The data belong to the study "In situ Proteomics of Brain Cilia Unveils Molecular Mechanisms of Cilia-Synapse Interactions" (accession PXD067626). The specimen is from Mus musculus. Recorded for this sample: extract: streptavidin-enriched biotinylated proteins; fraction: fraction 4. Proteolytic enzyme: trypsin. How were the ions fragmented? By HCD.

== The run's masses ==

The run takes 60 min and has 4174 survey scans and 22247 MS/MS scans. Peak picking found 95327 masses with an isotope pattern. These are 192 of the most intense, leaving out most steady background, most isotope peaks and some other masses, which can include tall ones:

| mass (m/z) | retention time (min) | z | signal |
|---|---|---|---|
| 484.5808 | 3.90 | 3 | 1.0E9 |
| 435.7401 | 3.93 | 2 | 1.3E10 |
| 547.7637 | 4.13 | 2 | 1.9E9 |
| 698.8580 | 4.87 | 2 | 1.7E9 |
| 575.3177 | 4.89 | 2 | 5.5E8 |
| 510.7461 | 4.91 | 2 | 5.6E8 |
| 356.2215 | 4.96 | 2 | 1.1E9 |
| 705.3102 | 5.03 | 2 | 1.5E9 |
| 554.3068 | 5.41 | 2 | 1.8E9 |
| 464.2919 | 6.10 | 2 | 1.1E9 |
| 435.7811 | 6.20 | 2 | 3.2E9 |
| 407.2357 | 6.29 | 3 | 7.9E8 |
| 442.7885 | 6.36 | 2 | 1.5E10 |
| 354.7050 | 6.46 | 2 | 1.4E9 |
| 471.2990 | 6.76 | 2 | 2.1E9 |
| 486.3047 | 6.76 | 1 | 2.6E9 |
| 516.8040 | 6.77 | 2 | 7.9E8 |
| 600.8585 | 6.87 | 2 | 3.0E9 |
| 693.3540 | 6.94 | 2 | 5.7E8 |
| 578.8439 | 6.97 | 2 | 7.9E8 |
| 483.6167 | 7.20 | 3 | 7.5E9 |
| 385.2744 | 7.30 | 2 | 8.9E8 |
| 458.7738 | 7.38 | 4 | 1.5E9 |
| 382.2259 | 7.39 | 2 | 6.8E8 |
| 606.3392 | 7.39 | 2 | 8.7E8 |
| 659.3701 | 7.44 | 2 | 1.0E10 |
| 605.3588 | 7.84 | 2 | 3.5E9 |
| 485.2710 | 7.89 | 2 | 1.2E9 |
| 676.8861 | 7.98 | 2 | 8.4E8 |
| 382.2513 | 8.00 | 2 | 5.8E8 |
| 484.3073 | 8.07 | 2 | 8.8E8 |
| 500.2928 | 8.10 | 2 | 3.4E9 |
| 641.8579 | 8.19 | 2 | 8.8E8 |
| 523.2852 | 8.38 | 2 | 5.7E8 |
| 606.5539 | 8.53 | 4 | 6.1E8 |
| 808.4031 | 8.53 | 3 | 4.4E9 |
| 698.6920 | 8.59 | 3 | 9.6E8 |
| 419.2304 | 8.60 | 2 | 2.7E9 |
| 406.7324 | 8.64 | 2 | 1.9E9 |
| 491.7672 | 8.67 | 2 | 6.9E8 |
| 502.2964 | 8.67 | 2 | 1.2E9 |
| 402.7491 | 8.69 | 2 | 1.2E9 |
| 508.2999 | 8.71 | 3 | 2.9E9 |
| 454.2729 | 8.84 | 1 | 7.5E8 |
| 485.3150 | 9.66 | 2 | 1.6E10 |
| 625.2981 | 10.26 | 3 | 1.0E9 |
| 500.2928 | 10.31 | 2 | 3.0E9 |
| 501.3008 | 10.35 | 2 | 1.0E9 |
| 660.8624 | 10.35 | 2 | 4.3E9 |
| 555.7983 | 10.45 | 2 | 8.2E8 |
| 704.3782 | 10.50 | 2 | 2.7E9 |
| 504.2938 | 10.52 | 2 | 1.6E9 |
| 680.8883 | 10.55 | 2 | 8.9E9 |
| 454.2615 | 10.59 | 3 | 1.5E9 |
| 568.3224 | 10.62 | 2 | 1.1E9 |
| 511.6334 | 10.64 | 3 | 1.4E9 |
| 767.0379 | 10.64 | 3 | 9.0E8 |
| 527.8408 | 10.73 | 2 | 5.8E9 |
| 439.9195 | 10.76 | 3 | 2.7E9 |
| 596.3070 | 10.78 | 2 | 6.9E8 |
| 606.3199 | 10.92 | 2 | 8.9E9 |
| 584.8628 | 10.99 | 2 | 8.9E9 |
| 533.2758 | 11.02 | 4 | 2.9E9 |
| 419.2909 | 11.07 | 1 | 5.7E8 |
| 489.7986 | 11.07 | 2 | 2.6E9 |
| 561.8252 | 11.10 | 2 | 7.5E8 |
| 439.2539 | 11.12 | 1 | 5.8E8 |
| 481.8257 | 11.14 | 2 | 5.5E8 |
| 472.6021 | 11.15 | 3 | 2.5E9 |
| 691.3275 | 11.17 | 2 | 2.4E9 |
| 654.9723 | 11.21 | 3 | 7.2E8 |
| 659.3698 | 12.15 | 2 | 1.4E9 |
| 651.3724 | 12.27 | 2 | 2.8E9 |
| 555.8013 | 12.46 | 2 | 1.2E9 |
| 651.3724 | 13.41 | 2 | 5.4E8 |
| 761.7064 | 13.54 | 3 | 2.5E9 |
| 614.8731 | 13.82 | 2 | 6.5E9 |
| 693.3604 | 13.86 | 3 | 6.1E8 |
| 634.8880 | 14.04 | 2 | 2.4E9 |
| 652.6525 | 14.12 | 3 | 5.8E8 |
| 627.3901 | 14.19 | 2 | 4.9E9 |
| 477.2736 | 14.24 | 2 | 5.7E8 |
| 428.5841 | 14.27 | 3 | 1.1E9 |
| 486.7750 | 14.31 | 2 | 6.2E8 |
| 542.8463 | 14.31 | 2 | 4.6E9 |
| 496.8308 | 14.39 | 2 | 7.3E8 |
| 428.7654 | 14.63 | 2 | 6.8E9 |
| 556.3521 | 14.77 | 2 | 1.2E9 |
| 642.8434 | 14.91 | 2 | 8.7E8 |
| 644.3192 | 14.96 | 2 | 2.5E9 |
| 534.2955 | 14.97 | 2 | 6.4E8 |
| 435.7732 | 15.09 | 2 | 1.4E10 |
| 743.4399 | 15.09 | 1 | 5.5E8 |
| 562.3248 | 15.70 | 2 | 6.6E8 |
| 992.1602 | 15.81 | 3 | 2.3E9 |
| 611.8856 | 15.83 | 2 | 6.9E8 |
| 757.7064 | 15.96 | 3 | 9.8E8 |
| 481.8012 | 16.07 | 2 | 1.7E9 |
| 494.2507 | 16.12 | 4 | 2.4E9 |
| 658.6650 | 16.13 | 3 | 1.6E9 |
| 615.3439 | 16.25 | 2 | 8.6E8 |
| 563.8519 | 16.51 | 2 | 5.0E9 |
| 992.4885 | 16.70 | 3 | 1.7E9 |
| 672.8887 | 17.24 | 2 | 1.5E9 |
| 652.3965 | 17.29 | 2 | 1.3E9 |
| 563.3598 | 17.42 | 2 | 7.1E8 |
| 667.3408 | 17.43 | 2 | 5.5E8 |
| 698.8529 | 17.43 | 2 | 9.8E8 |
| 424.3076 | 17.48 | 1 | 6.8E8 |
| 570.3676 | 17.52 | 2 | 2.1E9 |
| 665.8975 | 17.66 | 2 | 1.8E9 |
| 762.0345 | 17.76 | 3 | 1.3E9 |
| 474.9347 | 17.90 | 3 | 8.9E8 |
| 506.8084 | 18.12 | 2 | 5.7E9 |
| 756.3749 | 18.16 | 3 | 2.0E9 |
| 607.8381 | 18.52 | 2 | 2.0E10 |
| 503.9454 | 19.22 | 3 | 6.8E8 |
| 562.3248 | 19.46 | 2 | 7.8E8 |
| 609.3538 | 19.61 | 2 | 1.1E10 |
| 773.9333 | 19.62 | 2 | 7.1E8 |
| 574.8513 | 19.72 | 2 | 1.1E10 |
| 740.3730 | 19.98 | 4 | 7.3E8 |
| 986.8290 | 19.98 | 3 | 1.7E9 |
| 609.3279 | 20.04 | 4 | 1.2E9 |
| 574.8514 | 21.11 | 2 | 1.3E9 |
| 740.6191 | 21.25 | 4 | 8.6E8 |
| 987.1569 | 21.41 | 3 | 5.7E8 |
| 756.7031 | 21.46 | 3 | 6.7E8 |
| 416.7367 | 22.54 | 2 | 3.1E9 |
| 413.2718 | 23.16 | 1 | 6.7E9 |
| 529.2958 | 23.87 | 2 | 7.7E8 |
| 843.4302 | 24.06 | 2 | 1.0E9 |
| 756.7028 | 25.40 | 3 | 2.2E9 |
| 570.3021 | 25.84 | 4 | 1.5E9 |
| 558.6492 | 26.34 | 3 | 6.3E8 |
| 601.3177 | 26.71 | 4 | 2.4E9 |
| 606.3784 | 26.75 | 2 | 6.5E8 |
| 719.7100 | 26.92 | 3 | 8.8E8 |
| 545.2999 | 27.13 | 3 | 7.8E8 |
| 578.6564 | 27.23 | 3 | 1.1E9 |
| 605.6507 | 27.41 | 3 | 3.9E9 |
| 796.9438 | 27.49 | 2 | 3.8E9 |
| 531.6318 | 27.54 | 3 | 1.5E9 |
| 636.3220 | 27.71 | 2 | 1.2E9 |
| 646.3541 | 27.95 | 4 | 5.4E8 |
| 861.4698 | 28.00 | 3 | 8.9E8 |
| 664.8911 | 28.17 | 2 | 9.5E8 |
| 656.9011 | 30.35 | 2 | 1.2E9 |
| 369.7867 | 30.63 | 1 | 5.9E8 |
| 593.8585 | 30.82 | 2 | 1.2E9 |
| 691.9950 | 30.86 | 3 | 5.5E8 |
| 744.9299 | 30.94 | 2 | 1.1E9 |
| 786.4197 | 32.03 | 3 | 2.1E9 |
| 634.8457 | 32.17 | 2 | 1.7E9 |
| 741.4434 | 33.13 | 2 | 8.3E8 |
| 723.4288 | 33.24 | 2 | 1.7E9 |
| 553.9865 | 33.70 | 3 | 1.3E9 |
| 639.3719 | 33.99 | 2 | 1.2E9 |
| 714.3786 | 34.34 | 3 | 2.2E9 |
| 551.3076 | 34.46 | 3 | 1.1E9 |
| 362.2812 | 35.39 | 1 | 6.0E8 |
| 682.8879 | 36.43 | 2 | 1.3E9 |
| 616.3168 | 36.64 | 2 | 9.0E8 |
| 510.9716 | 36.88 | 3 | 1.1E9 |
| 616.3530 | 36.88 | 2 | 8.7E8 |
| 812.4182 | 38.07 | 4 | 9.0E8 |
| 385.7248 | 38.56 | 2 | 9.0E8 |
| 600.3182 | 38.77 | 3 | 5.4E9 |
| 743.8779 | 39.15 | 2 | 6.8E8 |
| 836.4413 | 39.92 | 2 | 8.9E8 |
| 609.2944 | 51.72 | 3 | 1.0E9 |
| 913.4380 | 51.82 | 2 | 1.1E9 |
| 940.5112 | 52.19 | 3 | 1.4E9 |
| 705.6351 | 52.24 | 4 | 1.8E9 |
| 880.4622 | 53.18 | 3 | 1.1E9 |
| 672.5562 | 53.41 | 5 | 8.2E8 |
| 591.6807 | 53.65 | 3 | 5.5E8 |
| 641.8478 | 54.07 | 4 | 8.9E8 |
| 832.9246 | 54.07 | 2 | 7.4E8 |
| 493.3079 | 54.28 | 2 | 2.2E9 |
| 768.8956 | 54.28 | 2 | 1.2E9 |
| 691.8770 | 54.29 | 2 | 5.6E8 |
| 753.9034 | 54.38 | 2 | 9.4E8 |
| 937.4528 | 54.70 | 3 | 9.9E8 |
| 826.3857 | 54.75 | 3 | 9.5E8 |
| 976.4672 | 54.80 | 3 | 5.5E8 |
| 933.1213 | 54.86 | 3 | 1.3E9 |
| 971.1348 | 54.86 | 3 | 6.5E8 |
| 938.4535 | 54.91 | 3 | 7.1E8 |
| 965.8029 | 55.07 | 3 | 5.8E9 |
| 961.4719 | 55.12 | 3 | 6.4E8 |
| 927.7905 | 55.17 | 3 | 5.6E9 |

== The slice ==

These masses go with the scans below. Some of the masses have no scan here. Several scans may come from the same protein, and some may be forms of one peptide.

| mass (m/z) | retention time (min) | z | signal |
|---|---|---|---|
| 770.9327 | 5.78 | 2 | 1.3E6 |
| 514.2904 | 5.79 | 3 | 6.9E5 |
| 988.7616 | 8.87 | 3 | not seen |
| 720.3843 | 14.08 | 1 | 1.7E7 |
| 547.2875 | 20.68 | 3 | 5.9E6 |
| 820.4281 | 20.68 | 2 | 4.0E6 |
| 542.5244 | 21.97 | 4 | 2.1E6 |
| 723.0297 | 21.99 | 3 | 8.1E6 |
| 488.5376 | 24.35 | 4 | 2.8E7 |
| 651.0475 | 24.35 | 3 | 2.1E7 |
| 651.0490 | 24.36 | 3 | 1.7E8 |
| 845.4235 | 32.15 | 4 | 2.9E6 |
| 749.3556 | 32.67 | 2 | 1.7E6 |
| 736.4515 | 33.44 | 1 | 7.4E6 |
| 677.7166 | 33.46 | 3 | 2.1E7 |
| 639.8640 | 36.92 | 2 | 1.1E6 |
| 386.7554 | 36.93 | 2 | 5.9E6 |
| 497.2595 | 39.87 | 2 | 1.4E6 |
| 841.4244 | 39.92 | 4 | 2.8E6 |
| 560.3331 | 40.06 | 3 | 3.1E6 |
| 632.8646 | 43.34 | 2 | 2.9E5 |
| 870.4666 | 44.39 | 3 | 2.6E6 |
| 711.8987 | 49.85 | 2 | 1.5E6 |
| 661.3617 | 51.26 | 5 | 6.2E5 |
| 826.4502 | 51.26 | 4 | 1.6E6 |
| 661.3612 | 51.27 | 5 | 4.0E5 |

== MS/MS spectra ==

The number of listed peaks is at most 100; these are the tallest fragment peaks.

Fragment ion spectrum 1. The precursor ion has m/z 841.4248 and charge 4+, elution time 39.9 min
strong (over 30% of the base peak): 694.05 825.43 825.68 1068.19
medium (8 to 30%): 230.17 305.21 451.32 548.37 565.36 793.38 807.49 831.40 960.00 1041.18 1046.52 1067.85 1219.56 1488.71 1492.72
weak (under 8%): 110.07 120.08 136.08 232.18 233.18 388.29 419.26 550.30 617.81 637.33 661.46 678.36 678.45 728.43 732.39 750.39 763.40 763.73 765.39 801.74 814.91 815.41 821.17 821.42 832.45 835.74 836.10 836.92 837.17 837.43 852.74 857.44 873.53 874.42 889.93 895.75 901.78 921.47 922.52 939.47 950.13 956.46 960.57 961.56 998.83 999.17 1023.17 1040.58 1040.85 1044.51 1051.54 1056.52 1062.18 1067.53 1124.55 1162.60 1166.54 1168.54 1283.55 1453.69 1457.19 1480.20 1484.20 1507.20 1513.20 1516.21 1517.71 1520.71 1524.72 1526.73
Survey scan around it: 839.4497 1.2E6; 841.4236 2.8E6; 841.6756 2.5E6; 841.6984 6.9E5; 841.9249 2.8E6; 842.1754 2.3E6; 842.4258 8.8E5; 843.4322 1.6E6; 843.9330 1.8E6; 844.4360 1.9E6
Shortlist: {"(+304.21)-NMQDM(+15.99)VEDYRNK(+304.21)YEDEINK(+304.21)": "99%"}
Protein: Keratin, type II cytoskeletal 1 (KRT1, P04264, Homo sapiens) (or a close relative), a common contaminant
Fragment ions: 451.32 y1, 565.36 y2, 678.45 y3, 807.49 y4, 922.52 y5, 1051.54 y6, 1040.58 y11^2, 694.05 y11^3, 732.39 y12^3, 1162.60 y13^2, 857.44 y15^3, 419.26 b1, 550.30 b2, 678.36 b3, 793.38 b4, 1168.54 b7, 1283.55 b8, 852.74 b15^3, 895.75 b16^3, 1219.56 b8-64, 765.39 a4, 825.43 precursor-64^4, 836.92 precursor-18^4, 837.17 precursor-17^4, 136.08 Y immonium, 305.21 whole tag, 825.68 precursor-64^4 M+1, 837.43 precursor-17^4 M+1

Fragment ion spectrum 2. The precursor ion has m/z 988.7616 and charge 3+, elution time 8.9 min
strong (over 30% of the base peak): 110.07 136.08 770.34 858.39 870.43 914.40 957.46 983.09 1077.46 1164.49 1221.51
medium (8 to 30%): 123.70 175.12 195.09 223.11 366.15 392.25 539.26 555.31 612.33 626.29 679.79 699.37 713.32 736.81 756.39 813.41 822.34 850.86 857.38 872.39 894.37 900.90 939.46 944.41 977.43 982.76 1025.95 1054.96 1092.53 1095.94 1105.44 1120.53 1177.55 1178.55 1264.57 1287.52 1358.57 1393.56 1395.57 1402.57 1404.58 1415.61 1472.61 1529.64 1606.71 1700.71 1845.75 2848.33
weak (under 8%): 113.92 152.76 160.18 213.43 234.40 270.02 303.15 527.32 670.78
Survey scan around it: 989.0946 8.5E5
Shortlist: {"(+304.21)-SYGSGGGSYGSGGGGGGHGSYGSGSSSGGYR": "99%"}
Protein: Keratin, type II cytoskeletal 1 (KRT1, P04264, Homo sapiens) (or a close relative), a common contaminant
Fragment ions: 175.12 y1, 539.26 y5, 626.29 y6, 713.32 y7, 770.34 y8, 857.38 y9, 914.40 y10, 1077.46 y11, 1164.49 y12, 1221.51 y13, 1358.57 y14, 679.79 y14^2, 1415.61 y15, 1472.61 y16, 736.81 y16^2, 1529.64 y17, 822.34 y19^2, 1700.71 y20, 850.86 y20^2, 894.37 y21^2, 392.25 b1, 555.31 b2, 612.33 b3, 699.37 b4, 756.39 b5, 813.41 b6, 870.43 b7, 957.46 b8, 1120.53 b9, 1177.55 b10, 1264.57 b11, 1606.71 b17, 872.39 b18^2, 900.90 b19^2, 944.41 b20^2, 1025.95 b21^2, 1395.57 b30^2, 670.78 y14-18^2, 1095.94 y26-18^2, 939.46 b8-18, 527.32 a2, 1092.53 a9, 982.76 precursor-18^3, 983.09 precursor-17^3, 195.09 int GH, 110.07 H immonium, 136.08 Y immonium

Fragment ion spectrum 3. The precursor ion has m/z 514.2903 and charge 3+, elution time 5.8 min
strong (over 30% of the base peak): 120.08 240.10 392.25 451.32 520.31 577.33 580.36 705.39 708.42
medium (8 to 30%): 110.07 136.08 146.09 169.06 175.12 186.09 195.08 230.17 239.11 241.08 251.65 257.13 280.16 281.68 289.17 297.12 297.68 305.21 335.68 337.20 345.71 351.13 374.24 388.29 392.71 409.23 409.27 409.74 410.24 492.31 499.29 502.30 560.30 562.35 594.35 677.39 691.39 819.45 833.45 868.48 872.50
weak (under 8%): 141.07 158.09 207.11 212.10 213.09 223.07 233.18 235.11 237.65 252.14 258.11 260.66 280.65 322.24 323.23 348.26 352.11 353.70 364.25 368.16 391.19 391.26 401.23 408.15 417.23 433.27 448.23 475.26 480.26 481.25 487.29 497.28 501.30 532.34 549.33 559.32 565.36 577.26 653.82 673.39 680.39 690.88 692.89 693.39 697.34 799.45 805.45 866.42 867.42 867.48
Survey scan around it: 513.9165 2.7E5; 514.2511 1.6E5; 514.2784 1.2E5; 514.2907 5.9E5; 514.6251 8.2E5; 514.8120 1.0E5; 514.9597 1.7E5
Shortlist: {"(+304.21)-SQGQQQEK(+304.21)": "99%"}
Protein: Arf-GAP domain and FG repeat-containing protein 1 (Agfg1, Q8K2K6)
Fragment ions: 451.32 y1, 580.36 y2, 708.42 y3, 392.25 b1, 520.31 b2, 577.33 b3, 705.39 b4, 833.45 b5, 562.35 y2-18, 281.68 y2-18^2, 691.39 y3-17, 345.71 y3-18^2, 819.45 y4-17, 409.74 y4-18^2, 502.30 b2-18, 559.32 b3-18, 560.30 b3-17, 364.25 a1, 492.31 a2, 549.33 a3, 677.39 a4, 805.45 a5, 158.09 int QG-28, 186.09 int QG, 240.10 int QE-18, 257.13 int QQ, 258.11 int QE, 305.21 whole tag

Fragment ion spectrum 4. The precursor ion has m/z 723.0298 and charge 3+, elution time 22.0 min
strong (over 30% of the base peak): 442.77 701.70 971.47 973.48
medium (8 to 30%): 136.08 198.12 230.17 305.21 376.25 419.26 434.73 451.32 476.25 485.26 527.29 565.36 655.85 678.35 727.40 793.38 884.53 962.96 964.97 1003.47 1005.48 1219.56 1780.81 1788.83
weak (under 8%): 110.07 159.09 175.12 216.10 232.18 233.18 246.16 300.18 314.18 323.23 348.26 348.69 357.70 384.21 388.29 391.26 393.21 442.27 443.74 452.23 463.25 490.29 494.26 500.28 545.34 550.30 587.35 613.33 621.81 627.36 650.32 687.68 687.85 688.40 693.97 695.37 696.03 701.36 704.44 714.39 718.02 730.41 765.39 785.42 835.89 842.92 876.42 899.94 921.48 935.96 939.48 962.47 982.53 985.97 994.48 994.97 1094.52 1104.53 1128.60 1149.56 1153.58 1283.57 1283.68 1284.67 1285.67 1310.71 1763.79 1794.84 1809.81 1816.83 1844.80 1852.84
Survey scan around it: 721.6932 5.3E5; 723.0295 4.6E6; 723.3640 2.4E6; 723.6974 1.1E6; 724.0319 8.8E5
Relative to scan 1, this peptide measures about 1195.60 Da lighter. Shared peaks include scan 1's b1, b2, b3, b4, y1 and y2. Shifted by that mass, divided by the ion's charge: that scan's y11^2 to 442.77 (y4^2 here).
Shortlist: {"(+304.21)-NMQDM(+15.99)VEDYRNK(+304.21)": "99%"}
Protein: Keratin, type II cytoskeletal 1 (KRT1, P04264, Homo sapiens) (or a close relative), a common contaminant
Fragment ions: 451.32 y1, 565.36 y2, 884.53 y4, 442.77 y4^2, 500.28 y5^2, 1128.60 y6, 687.85 y8^2, 419.26 b1, 550.30 b2, 678.35 b3, 793.38 b4, 704.44 y3-17, 982.53 y5-17, 1310.71 y8-64, 655.85 y8-64^2, 876.42 b5-64, 1104.53 b7-64, 1219.56 b8-64, 391.26 a1, 765.39 a4, 701.70 precursor-64^3, 136.08 Y immonium, 305.21 whole tag

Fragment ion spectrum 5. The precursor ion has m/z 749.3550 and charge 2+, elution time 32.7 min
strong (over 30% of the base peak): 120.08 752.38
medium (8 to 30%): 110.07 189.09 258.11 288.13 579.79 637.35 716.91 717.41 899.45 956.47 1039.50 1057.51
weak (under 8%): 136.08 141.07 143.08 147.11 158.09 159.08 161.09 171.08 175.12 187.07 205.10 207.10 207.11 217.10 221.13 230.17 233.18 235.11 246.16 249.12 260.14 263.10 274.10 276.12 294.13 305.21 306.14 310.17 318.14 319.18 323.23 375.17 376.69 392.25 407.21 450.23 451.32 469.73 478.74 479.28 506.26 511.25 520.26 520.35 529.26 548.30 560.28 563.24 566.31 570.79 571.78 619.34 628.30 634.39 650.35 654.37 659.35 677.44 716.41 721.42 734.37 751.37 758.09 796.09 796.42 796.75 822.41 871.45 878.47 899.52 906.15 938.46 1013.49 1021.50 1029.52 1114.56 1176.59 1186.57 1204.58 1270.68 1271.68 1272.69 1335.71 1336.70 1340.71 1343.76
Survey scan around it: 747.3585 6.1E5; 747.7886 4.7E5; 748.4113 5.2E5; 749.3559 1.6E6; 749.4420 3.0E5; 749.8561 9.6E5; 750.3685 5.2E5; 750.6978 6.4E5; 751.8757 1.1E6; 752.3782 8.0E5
Shortlist: {"(+304.21)-SSSADFGTFSTS": "99%"}
Protein: Arf-GAP domain and FG repeat-containing protein 1 (Agfg1, Q8K2K6)
Fragment ions: 207.10 y2, 294.13 y3, 392.25 b1, 479.28 b2, 566.31 b3, 637.35 b4, 752.38 b5, 899.45 b6, 956.47 b7, 1057.51 b8, 1204.58 b9, 189.09 y2-18, 276.12 y3-18, 548.30 b3-18, 619.34 b4-18, 734.37 b5-18, 938.46 b7-18, 1039.50 b8-18, 1186.57 b9-18, 871.45 a6, 1029.52 a8, 1176.59 a9, 141.07 int SA-18, 159.08 int SA, 187.07 int AD, 205.10 int FG, 207.11 int FS-28, 217.10 int FS-18, 221.13 int TF-28, 235.11 int FS, 249.12 int TF, 263.10 int DF, 274.10 int SAD, 288.13 int FGT-18, 306.14 int FGT, 120.08 F immonium, 305.21 whole tag

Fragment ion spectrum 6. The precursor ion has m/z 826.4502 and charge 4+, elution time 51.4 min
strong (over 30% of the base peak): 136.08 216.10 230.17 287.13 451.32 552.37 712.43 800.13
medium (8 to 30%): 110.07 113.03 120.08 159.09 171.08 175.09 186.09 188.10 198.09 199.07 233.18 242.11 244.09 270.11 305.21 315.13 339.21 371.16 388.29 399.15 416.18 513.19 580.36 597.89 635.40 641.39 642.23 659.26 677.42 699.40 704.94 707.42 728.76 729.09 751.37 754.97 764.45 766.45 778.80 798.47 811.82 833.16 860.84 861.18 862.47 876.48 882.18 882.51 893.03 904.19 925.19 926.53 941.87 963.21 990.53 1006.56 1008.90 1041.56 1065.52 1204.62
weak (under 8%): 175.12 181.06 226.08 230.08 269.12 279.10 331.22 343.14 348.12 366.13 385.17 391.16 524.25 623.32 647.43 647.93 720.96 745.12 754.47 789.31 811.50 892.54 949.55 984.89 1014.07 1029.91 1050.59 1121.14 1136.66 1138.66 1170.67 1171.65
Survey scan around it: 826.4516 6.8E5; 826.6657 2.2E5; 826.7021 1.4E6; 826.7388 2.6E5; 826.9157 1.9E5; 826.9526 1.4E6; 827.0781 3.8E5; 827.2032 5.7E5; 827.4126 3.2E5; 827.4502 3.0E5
Shortlist: {"TNAENEFVTIK(+304.21)K(+304.21)DVDGAYM(+15.99)TK(+304.21)": "99%"}
Protein: Keratin, type II cytoskeletal 1 (KRT1, P04264, Homo sapiens) (or a close relative), a common contaminant
Fragment ions: 451.32 y1, 552.37 y2, 699.40 y3, 862.47 y4, 990.53 y6, 1204.62 y8, 876.48 y10^2, 728.76 y11^3, 766.45 y12^3, 800.13 y13^3, 833.16 y14^3, 882.18 y15^3, 925.19 y16^3, 963.21 y17^3, 1029.91 y19^3, 216.10 b2, 287.13 b3, 416.18 b4, 659.26 b6, 635.40 y3-64, 798.47 y4-64, 926.53 y6-64, 1041.56 y7-64, 198.09 b2-18, 199.07 b2-17, 269.12 b3-18, 270.11 b3-17, 399.15 b4-17, 513.19 b5-17, 642.23 b6-17, 789.31 b7-17, 188.10 a2, 186.09 int NA, 226.08 int EN-18, 244.09 int EN, 315.13 int NAE, 391.16 int NEF, 120.08 F immonium, 136.08 Y immonium, 305.21 whole tag, 729.09 y11^3 M+1, 882.51 y15^3 M+1

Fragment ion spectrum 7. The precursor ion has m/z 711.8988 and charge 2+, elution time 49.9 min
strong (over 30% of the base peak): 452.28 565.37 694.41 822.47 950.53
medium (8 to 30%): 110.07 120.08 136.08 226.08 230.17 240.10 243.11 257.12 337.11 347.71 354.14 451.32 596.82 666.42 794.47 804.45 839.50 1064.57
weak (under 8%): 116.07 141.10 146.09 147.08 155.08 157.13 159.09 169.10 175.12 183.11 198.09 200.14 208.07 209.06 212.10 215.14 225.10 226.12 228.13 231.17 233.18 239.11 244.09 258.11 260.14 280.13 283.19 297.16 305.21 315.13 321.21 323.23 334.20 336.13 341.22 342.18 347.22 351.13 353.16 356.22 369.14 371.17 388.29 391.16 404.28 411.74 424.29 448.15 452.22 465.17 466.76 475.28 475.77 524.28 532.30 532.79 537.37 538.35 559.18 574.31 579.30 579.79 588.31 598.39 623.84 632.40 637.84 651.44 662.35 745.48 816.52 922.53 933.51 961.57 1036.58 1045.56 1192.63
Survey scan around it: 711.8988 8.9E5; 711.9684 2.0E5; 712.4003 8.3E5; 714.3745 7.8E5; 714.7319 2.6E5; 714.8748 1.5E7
Shortlist: {"(+304.21)-FLEQQNQVL": "99%"}
Protein: Keratin, type II cytoskeletal 1 (KRT1, P04264, Homo sapiens) (or a close relative), a common contaminant
Fragment ions: 231.17 y2, 452.28 b1, 565.37 b2, 694.41 b3, 822.47 b4, 950.53 b5, 1064.57 b6, 1192.63 b7, 341.22 y3-18, 804.45 b4-18, 933.51 b5-17, 424.29 a1, 537.37 a2, 666.42 a3, 794.47 a4, 922.53 a5, 1036.58 a6, 200.14 int QV-28, 228.13 int QV, 240.10 int EQ-18, 243.11 int QN, 257.12 int QQ, 258.11 int EQ, 342.18 int NQV, 371.17 int QQN, 120.08 F immonium, 305.21 whole tag

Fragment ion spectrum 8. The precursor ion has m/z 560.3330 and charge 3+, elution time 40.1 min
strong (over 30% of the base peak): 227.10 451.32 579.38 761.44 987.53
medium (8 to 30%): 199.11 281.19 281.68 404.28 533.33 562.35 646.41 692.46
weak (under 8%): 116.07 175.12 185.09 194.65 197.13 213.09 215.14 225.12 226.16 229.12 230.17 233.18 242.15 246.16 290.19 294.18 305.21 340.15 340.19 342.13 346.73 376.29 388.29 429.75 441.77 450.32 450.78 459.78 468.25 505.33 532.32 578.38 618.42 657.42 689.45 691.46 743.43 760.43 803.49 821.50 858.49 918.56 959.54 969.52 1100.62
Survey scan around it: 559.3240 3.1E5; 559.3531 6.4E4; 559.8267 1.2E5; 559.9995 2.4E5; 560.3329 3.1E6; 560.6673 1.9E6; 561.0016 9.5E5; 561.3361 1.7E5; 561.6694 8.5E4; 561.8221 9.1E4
Shortlist: {"(+304.21)-VEIDPEIQK(+304.21)": "95%", "(+304.21)-VELDPEIQK(+304.21)": "5%"}
Mass alone cannot separate the I and L versions.
Protein: Keratin, type II cytoskeletal 1 (KRT1, P04264, Homo sapiens) (or a close relative), a common contaminant
Fragment ions, taking the likeliest candidate: 451.32 y1, 226.16 y1^2, 579.38 y2, 290.19 y2^2, 692.46 y3, 346.73 y3^2, 821.50 y4, 918.56 y5, 459.78 y5^2, 404.28 b1, 533.33 b2, 646.41 b3, 761.44 b4, 858.49 b5, 987.53 b6, 1100.62 b7, 562.35 y2-17, 281.68 y2-17^2, 803.49 y4-18, 450.78 y5-18^2, 743.43 b4-18, 969.52 b6-18, 376.29 a1, 505.33 a2, 618.42 a3, 959.54 a6, 185.09 int DP-28, 199.11 int PE-28, 213.09 int DP, 227.10 int PE, 229.12 int ID, 242.15 int IQ, 340.19 int PEI, 342.13 int DPE, 468.25 int PEIQ, 305.21 whole tag

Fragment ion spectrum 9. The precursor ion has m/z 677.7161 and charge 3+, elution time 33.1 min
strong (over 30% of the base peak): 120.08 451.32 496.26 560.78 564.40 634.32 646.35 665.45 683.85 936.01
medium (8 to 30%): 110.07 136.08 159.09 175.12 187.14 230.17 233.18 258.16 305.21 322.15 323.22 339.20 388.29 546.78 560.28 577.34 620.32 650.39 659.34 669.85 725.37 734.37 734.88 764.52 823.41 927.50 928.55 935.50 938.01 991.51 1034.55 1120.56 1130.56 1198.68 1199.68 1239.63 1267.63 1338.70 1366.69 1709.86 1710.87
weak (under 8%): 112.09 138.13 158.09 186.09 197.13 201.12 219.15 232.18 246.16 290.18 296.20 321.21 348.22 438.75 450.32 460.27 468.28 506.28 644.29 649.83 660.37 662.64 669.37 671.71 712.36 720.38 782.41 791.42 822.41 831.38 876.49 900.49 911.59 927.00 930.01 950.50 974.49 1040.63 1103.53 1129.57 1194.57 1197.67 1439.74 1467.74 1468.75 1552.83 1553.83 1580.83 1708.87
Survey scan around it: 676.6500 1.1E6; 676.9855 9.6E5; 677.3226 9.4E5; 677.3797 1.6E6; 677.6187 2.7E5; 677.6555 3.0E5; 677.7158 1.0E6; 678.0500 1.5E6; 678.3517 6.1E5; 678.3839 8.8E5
Shortlist: {"(+304.21)-RTNAEN(+0.98)EFVTIK(+304.21)": "80%", "(+304.21)-RTN(+0.98)AENEFVTIK(+304.21)": "20%"}
The fragments leave the site open.
Protein: Keratin, type II cytoskeletal 1 (KRT1, P04264, Homo sapiens) (or a close relative), a common contaminant
Fragment ions, taking the likeliest candidate: 451.32 y1, 564.40 y2, 665.45 y3, 764.52 y4, 911.59 y5, 1040.63 y6, 876.49 b5, 438.75 b5^2, 991.51 b6, 496.26 b6^2, 1120.56 b7, 560.78 b7^2, 1267.63 b8, 634.32 b8^2, 1366.69 b9, 683.85 b9^2, 1467.74 b10, 734.37 b10^2, 1580.83 b11, 1338.70 y9-17, 669.37 y9-18^2, 1552.83 y11-18, 974.49 b6-17, 1103.53 b7-17, 725.37 b10-18^2, 1239.63 a8, 1439.74 a10, 671.71 precursor-18^3, 158.09 int NA-28, 186.09 int NA, 201.12 int VT, 112.09 R-17 immonium, 120.08 F immonium, 305.21 whole tag, 734.88 b10^2 M+1, 1468.75 b10 M+1, 1553.83 y11-18 M+1

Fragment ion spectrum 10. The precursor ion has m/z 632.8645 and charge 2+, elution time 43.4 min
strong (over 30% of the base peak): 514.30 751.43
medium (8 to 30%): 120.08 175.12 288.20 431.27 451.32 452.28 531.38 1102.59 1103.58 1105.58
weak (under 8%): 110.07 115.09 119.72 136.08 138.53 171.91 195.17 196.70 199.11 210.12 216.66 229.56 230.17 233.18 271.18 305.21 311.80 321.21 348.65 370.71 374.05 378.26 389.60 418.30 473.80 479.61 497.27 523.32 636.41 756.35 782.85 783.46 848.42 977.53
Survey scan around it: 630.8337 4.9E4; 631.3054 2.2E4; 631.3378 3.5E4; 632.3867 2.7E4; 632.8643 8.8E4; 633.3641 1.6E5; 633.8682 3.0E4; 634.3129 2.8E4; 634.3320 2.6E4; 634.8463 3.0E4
Shortlist: {"(+304.21)-FAIDPELR": "95%"}
Protein: Hormone-sensitive lipase (Lipe, P54310)
Fragment ions: 175.12 y1, 288.20 y2, 514.30 y4, 452.28 b1, 523.32 b2, 636.41 b3, 751.43 b4, 977.53 b6, 271.18 y2-17, 497.27 y4-17, 120.08 F immonium, 305.21 whole tag

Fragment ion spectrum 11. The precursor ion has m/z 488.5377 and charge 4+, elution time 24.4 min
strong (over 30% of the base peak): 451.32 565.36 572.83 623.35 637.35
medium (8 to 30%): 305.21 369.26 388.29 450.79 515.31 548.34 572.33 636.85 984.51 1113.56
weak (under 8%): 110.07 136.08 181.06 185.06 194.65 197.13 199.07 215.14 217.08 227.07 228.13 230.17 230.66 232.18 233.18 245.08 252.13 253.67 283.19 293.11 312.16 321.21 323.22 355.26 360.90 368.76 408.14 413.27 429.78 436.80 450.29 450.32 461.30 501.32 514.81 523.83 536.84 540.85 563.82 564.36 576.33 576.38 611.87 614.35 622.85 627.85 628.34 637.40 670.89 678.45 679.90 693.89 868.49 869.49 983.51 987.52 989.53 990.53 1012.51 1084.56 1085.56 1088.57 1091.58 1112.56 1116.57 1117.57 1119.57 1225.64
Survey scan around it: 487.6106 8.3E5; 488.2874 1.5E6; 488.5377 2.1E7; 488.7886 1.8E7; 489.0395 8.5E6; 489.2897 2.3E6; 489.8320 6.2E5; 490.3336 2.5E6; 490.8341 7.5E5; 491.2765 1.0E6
Compared with scan 1, the neutral mass is about 1411.55 Da lighter. The peaks in common include that scan's y1, y2 and y3.
Shortlist: {"(+304.21)-K(+304.21)YEDEINK(+304.21)": "99%"}
Protein: Keratin, type II cytoskeletal 1 (KRT1, P04264, Homo sapiens) (or a close relative), a common contaminant
Fragment ions: 451.32 y1, 565.36 y2, 283.19 y2^2, 678.45 y3, 369.26 b1^2, 450.79 b2^2, 515.31 b3^2, 572.83 b4^2, 637.35 b5^2, 693.89 b6^2, 548.34 y2-17, 563.82 b4-18^2, 628.34 b5-18^2, 217.08 int ED-28, 227.07 int ED-18, 228.13 int IN, 245.08 int ED, 293.11 int YE, 408.14 int YED, 136.08 Y immonium, 305.21 whole tag

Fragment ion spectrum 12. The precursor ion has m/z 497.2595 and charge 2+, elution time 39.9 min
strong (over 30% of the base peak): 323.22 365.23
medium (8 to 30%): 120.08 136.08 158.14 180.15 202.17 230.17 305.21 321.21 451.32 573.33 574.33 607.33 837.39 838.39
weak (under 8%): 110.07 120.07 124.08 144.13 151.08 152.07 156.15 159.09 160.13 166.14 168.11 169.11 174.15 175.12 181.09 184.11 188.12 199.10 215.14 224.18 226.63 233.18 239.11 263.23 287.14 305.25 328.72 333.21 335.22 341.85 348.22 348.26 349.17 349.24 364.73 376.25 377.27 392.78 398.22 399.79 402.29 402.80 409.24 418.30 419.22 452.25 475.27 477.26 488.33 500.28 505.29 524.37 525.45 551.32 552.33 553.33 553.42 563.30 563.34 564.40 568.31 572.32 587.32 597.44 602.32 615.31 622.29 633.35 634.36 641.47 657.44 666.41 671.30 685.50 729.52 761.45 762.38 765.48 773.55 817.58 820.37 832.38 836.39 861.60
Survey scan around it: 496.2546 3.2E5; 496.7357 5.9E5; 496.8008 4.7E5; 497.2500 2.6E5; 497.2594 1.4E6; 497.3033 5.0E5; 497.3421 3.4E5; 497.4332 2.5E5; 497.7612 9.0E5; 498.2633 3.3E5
Shortlist: not identified

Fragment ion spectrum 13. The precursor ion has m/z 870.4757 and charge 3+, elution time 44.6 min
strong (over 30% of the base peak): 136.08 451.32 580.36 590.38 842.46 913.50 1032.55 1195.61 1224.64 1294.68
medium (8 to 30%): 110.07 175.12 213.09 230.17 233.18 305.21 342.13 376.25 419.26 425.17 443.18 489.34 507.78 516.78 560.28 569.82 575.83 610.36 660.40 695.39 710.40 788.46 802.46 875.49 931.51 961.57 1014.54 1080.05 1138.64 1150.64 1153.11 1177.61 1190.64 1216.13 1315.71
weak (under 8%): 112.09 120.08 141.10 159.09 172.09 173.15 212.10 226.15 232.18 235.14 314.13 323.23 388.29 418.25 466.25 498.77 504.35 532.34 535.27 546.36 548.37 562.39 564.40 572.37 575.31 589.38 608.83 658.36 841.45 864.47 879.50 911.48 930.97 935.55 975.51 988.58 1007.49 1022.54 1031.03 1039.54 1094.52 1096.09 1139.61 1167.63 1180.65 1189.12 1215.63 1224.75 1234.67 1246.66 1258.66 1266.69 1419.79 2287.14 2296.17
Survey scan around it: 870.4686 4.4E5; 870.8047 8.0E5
Shortlist: {"(+304.21)-NLQQSISDAEQRGENALK(+304.21)": "99%"}
Protein: Keratin, type II cytoskeletal 1 (KRT1, P04264, Homo sapiens) (or a close relative), a common contaminant
Fragment ions: 451.32 y1, 564.40 y2, 935.55 y6, 610.36 y8^2, 1419.79 y10, 710.40 y10^2, 911.48 y14^2, 975.51 y15^2, 1039.54 y16^2, 1096.09 y17^2, 419.26 b1, 532.34 b2, 660.40 b3, 788.46 b4, 875.49 b5, 988.58 b6, 1190.64 b8, 930.97 b14^2, 1080.05 b17^2, 1031.03 y16-17^2, 504.35 a2, 864.47 precursor-18^3, 112.09 R-17 immonium, 305.21 whole tag

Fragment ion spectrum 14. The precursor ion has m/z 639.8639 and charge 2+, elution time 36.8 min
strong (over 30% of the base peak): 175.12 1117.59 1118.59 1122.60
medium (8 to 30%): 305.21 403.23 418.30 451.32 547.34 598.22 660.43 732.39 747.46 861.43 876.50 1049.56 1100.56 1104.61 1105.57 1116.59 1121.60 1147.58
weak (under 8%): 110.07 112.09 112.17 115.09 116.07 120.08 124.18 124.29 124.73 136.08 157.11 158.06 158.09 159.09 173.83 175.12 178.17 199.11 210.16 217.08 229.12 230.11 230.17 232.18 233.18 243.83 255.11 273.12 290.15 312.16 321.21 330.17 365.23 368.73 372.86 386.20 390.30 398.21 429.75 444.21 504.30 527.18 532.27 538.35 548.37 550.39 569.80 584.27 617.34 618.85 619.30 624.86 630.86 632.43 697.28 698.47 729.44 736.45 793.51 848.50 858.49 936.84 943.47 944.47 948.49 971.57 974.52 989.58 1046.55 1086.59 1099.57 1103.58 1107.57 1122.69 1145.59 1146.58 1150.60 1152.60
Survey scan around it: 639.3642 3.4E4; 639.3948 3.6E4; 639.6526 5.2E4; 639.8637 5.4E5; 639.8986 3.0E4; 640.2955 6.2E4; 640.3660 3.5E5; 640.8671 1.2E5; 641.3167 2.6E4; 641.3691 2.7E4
Shortlist: {"(+304.21)-IEISELN(+0.98)R": "99%"}
Protein: Keratin, type II cytoskeletal 1 (KRT1, P04264, Homo sapiens) (or a close relative), a common contaminant
Fragment ions: 175.12 y1, 290.15 y2, 403.23 y3, 532.27 y4, 619.30 y5, 732.39 y6, 861.43 y7, 418.30 b1, 547.34 b2, 660.43 b3, 747.46 b4, 876.50 b5, 989.58 b6, 1104.61 b7, 157.11 y1-18, 158.09 y1-17, 273.12 y2-17, 386.20 y3-17, 729.44 b4-18, 858.49 b5-18, 971.57 b6-18, 1086.59 b7-18, 390.30 a1, 632.43 a3, 848.50 a5, 630.86 precursor-18^2, 312.16 int EIS-18, 330.17 int EIS, 112.09 R-17 immonium, 305.21 whole tag

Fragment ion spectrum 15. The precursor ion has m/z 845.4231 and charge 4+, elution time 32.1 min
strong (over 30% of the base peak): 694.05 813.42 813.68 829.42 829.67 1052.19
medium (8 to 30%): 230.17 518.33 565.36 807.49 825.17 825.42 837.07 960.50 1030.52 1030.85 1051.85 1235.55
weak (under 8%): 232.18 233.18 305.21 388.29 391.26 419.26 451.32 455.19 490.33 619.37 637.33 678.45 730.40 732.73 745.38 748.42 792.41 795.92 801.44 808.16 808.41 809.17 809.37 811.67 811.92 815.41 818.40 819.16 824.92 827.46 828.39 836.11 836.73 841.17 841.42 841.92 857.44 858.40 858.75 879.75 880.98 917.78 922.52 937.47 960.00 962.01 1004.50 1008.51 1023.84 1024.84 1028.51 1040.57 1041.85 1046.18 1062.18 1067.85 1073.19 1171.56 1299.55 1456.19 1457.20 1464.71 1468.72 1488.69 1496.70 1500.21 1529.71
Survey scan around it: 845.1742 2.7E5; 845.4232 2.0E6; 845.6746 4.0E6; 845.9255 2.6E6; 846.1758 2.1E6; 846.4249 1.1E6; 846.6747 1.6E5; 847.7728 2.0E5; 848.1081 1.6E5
Compared with scan 1, the neutral mass is about 15.99 Da heavier. The peaks in common include scan 1's y1, y2, y3, y4, y5, y11^2, y11^3 and y15^3. Shifted by that mass: that scan's b8 to 1299.55.
Shortlist: {"(+304.21)-NM(+15.99)QDM(+15.99)VEDYRNK(+304.21)YEDEINK(+304.21)": "99%"}
Protein: Keratin, type II cytoskeletal 1 (KRT1, P04264, Homo sapiens) (or a close relative), a common contaminant
Fragment ions: 451.32 y1, 565.36 y2, 678.45 y3, 807.49 y4, 922.52 y5, 880.98 y9^2, 1040.57 y11^2, 694.05 y11^3, 857.44 y15^3, 419.26 b1, 1299.55 b8, 745.38 b4-64, 1235.55 b8-64, 391.26 a1, 829.42 precursor-64^4, 841.17 precursor-17^4, 305.21 whole tag, 829.67 precursor-64^4 M+1, 841.42 precursor-17^4 M+1

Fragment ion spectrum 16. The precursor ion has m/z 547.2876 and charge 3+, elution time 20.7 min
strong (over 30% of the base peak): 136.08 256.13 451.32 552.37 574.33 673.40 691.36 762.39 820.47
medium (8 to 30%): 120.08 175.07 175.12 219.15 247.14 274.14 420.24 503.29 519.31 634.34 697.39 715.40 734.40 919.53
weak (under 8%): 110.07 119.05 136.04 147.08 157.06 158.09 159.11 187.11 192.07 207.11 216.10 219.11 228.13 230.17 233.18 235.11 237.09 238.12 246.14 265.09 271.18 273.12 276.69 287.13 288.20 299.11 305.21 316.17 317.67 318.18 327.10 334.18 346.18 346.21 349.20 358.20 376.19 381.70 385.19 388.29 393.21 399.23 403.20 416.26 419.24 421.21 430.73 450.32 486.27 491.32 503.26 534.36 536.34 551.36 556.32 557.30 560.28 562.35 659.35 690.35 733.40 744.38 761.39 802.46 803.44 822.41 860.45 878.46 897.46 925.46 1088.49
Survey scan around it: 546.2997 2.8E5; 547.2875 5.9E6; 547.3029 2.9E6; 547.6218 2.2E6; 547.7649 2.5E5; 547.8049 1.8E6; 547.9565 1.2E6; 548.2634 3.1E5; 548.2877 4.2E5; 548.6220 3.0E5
Shortlist: {"(+304.21)-DVDGAYM(+31.99)TK(+304.21)": "90%"}
Protein: Keratin, type II cytoskeletal 1 (KRT1, P04264, Homo sapiens) (or a close relative), a common contaminant
Fragment ions: 451.32 y1, 552.37 y2, 276.69 y2^2, 715.40 y3, 358.20 y3^2, 878.46 y4, 420.24 b1, 519.31 b2, 634.34 b3, 691.36 b4, 762.39 b5, 925.46 b6, 1088.49 b7, 534.36 y2-18, 697.39 y3-18, 349.20 y3-18^2, 860.45 y4-18, 430.73 y4-18^2, 744.38 b5-18, 491.32 a2, 734.40 a5, 897.46 a6, 207.11 int AY-28, 235.11 int AY, 237.09 int M(+31.99)T-28, 265.09 int M(+31.99)T, 299.11 int YM(+31.99)-28, 327.10 int YM(+31.99), 136.08 Y immonium, 305.21 whole tag

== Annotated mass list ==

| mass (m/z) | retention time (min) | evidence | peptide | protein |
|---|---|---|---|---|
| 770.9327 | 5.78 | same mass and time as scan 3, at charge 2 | (+304.21)-SQGQQQEK(+304.21) | Agfg1 |
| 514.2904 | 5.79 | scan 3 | (+304.21)-SQGQQQEK(+304.21) | Agfg1 |
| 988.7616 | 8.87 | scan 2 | (+304.21)-SYGSGGGSYGSGGGGGGHGSYGSGSSSGGYR | KRT1 of Homo sapiens (or a close relative), a contaminant |
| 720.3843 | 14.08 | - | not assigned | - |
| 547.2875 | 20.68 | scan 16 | (+304.21)-DVDGAYM(+31.99)TK(+304.21) | KRT1 of Homo sapiens (or a close relative), a contaminant |
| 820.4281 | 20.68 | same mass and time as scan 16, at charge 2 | (+304.21)-DVDGAYM(+31.99)TK(+304.21) | KRT1 of Homo sapiens (or a close relative), a contaminant |
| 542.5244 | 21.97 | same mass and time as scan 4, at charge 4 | (+304.21)-NMQDM(+15.99)VEDYRNK(+304.21) | KRT1 of Homo sapiens (or a close relative), a contaminant |
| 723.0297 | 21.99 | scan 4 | (+304.21)-NMQDM(+15.99)VEDYRNK(+304.21) | KRT1 of Homo sapiens (or a close relative), a contaminant |
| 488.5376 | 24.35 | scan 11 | (+304.21)-K(+304.21)YEDEINK(+304.21) | KRT1 of Homo sapiens (or a close relative), a contaminant |
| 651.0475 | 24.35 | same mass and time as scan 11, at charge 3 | (+304.21)-K(+304.21)YEDEINK(+304.21) | KRT1 of Homo sapiens (or a close relative), a contaminant |
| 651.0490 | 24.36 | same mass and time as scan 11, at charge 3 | (+304.21)-K(+304.21)YEDEINK(+304.21) | KRT1 of Homo sapiens (or a close relative), a contaminant |
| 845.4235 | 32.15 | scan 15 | (+304.21)-NM(+15.99)QDM(+15.99)VEDYRNK(+304.21)YEDEINK(+304.21) | KRT1 of Homo sapiens (or a close relative), a contaminant |
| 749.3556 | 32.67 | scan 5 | (+304.21)-SSSADFGTFSTS | Agfg1 |
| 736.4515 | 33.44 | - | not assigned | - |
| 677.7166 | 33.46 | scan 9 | (+304.21)-RTNAEN(+0.98)EFVTIK(+304.21) (site uncertain) | KRT1 of Homo sapiens (or a close relative), a contaminant |
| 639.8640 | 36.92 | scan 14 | (+304.21)-IEISELN(+0.98)R | KRT1 of Homo sapiens (or a close relative), a contaminant |
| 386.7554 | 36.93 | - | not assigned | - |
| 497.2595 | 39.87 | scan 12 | not assigned | - |
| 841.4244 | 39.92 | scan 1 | (+304.21)-NMQDM(+15.99)VEDYRNK(+304.21)YEDEINK(+304.21) | KRT1 of Homo sapiens (or a close relative), a contaminant |
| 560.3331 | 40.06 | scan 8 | (+304.21)-VEIDPEIQK(+304.21) | KRT1 of Homo sapiens (or a close relative), a contaminant |
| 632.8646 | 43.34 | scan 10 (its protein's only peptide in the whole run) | (+304.21)-FAIDPELR | Lipe (rests on one peptide) |
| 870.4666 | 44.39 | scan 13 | (+304.21)-NLQQSISDAEQRGENALK(+304.21) | KRT1 of Homo sapiens (or a close relative), a contaminant |
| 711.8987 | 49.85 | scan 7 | (+304.21)-FLEQQNQVL | KRT1 of Homo sapiens (or a close relative), a contaminant |
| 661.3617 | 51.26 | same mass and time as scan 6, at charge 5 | TNAENEFVTIK(+304.21)K(+304.21)DVDGAYM(+15.99)TK(+304.21) | KRT1 of Homo sapiens (or a close relative), a contaminant |
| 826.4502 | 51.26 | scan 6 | TNAENEFVTIK(+304.21)K(+304.21)DVDGAYM(+15.99)TK(+304.21) | KRT1 of Homo sapiens (or a close relative), a contaminant |
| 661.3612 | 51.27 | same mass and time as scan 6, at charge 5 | TNAENEFVTIK(+304.21)K(+304.21)DVDGAYM(+15.99)TK(+304.21) | KRT1 of Homo sapiens (or a close relative), a contaminant |

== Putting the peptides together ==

- Scans 1, 2, 4, 6, 7, 8, 9, 11, 13, 14, 15 and 16: 11 peptides of Keratin, type II cytoskeletal 1 (KRT1, P04264, Homo sapiens), a common contaminant. These scans cover residues 167-175, 200-208, 258-298, 396-403, 421-438 and 558-588 of its 644 residues. 3 of the peptides could also come from a close relative.
- Scans 3 and 5: 2 peptides of Arf-GAP domain and FG repeat-containing protein 1 (Agfg1, Q8K2K6). These scans cover residues 187-194 and 291-302 of its 561 residues.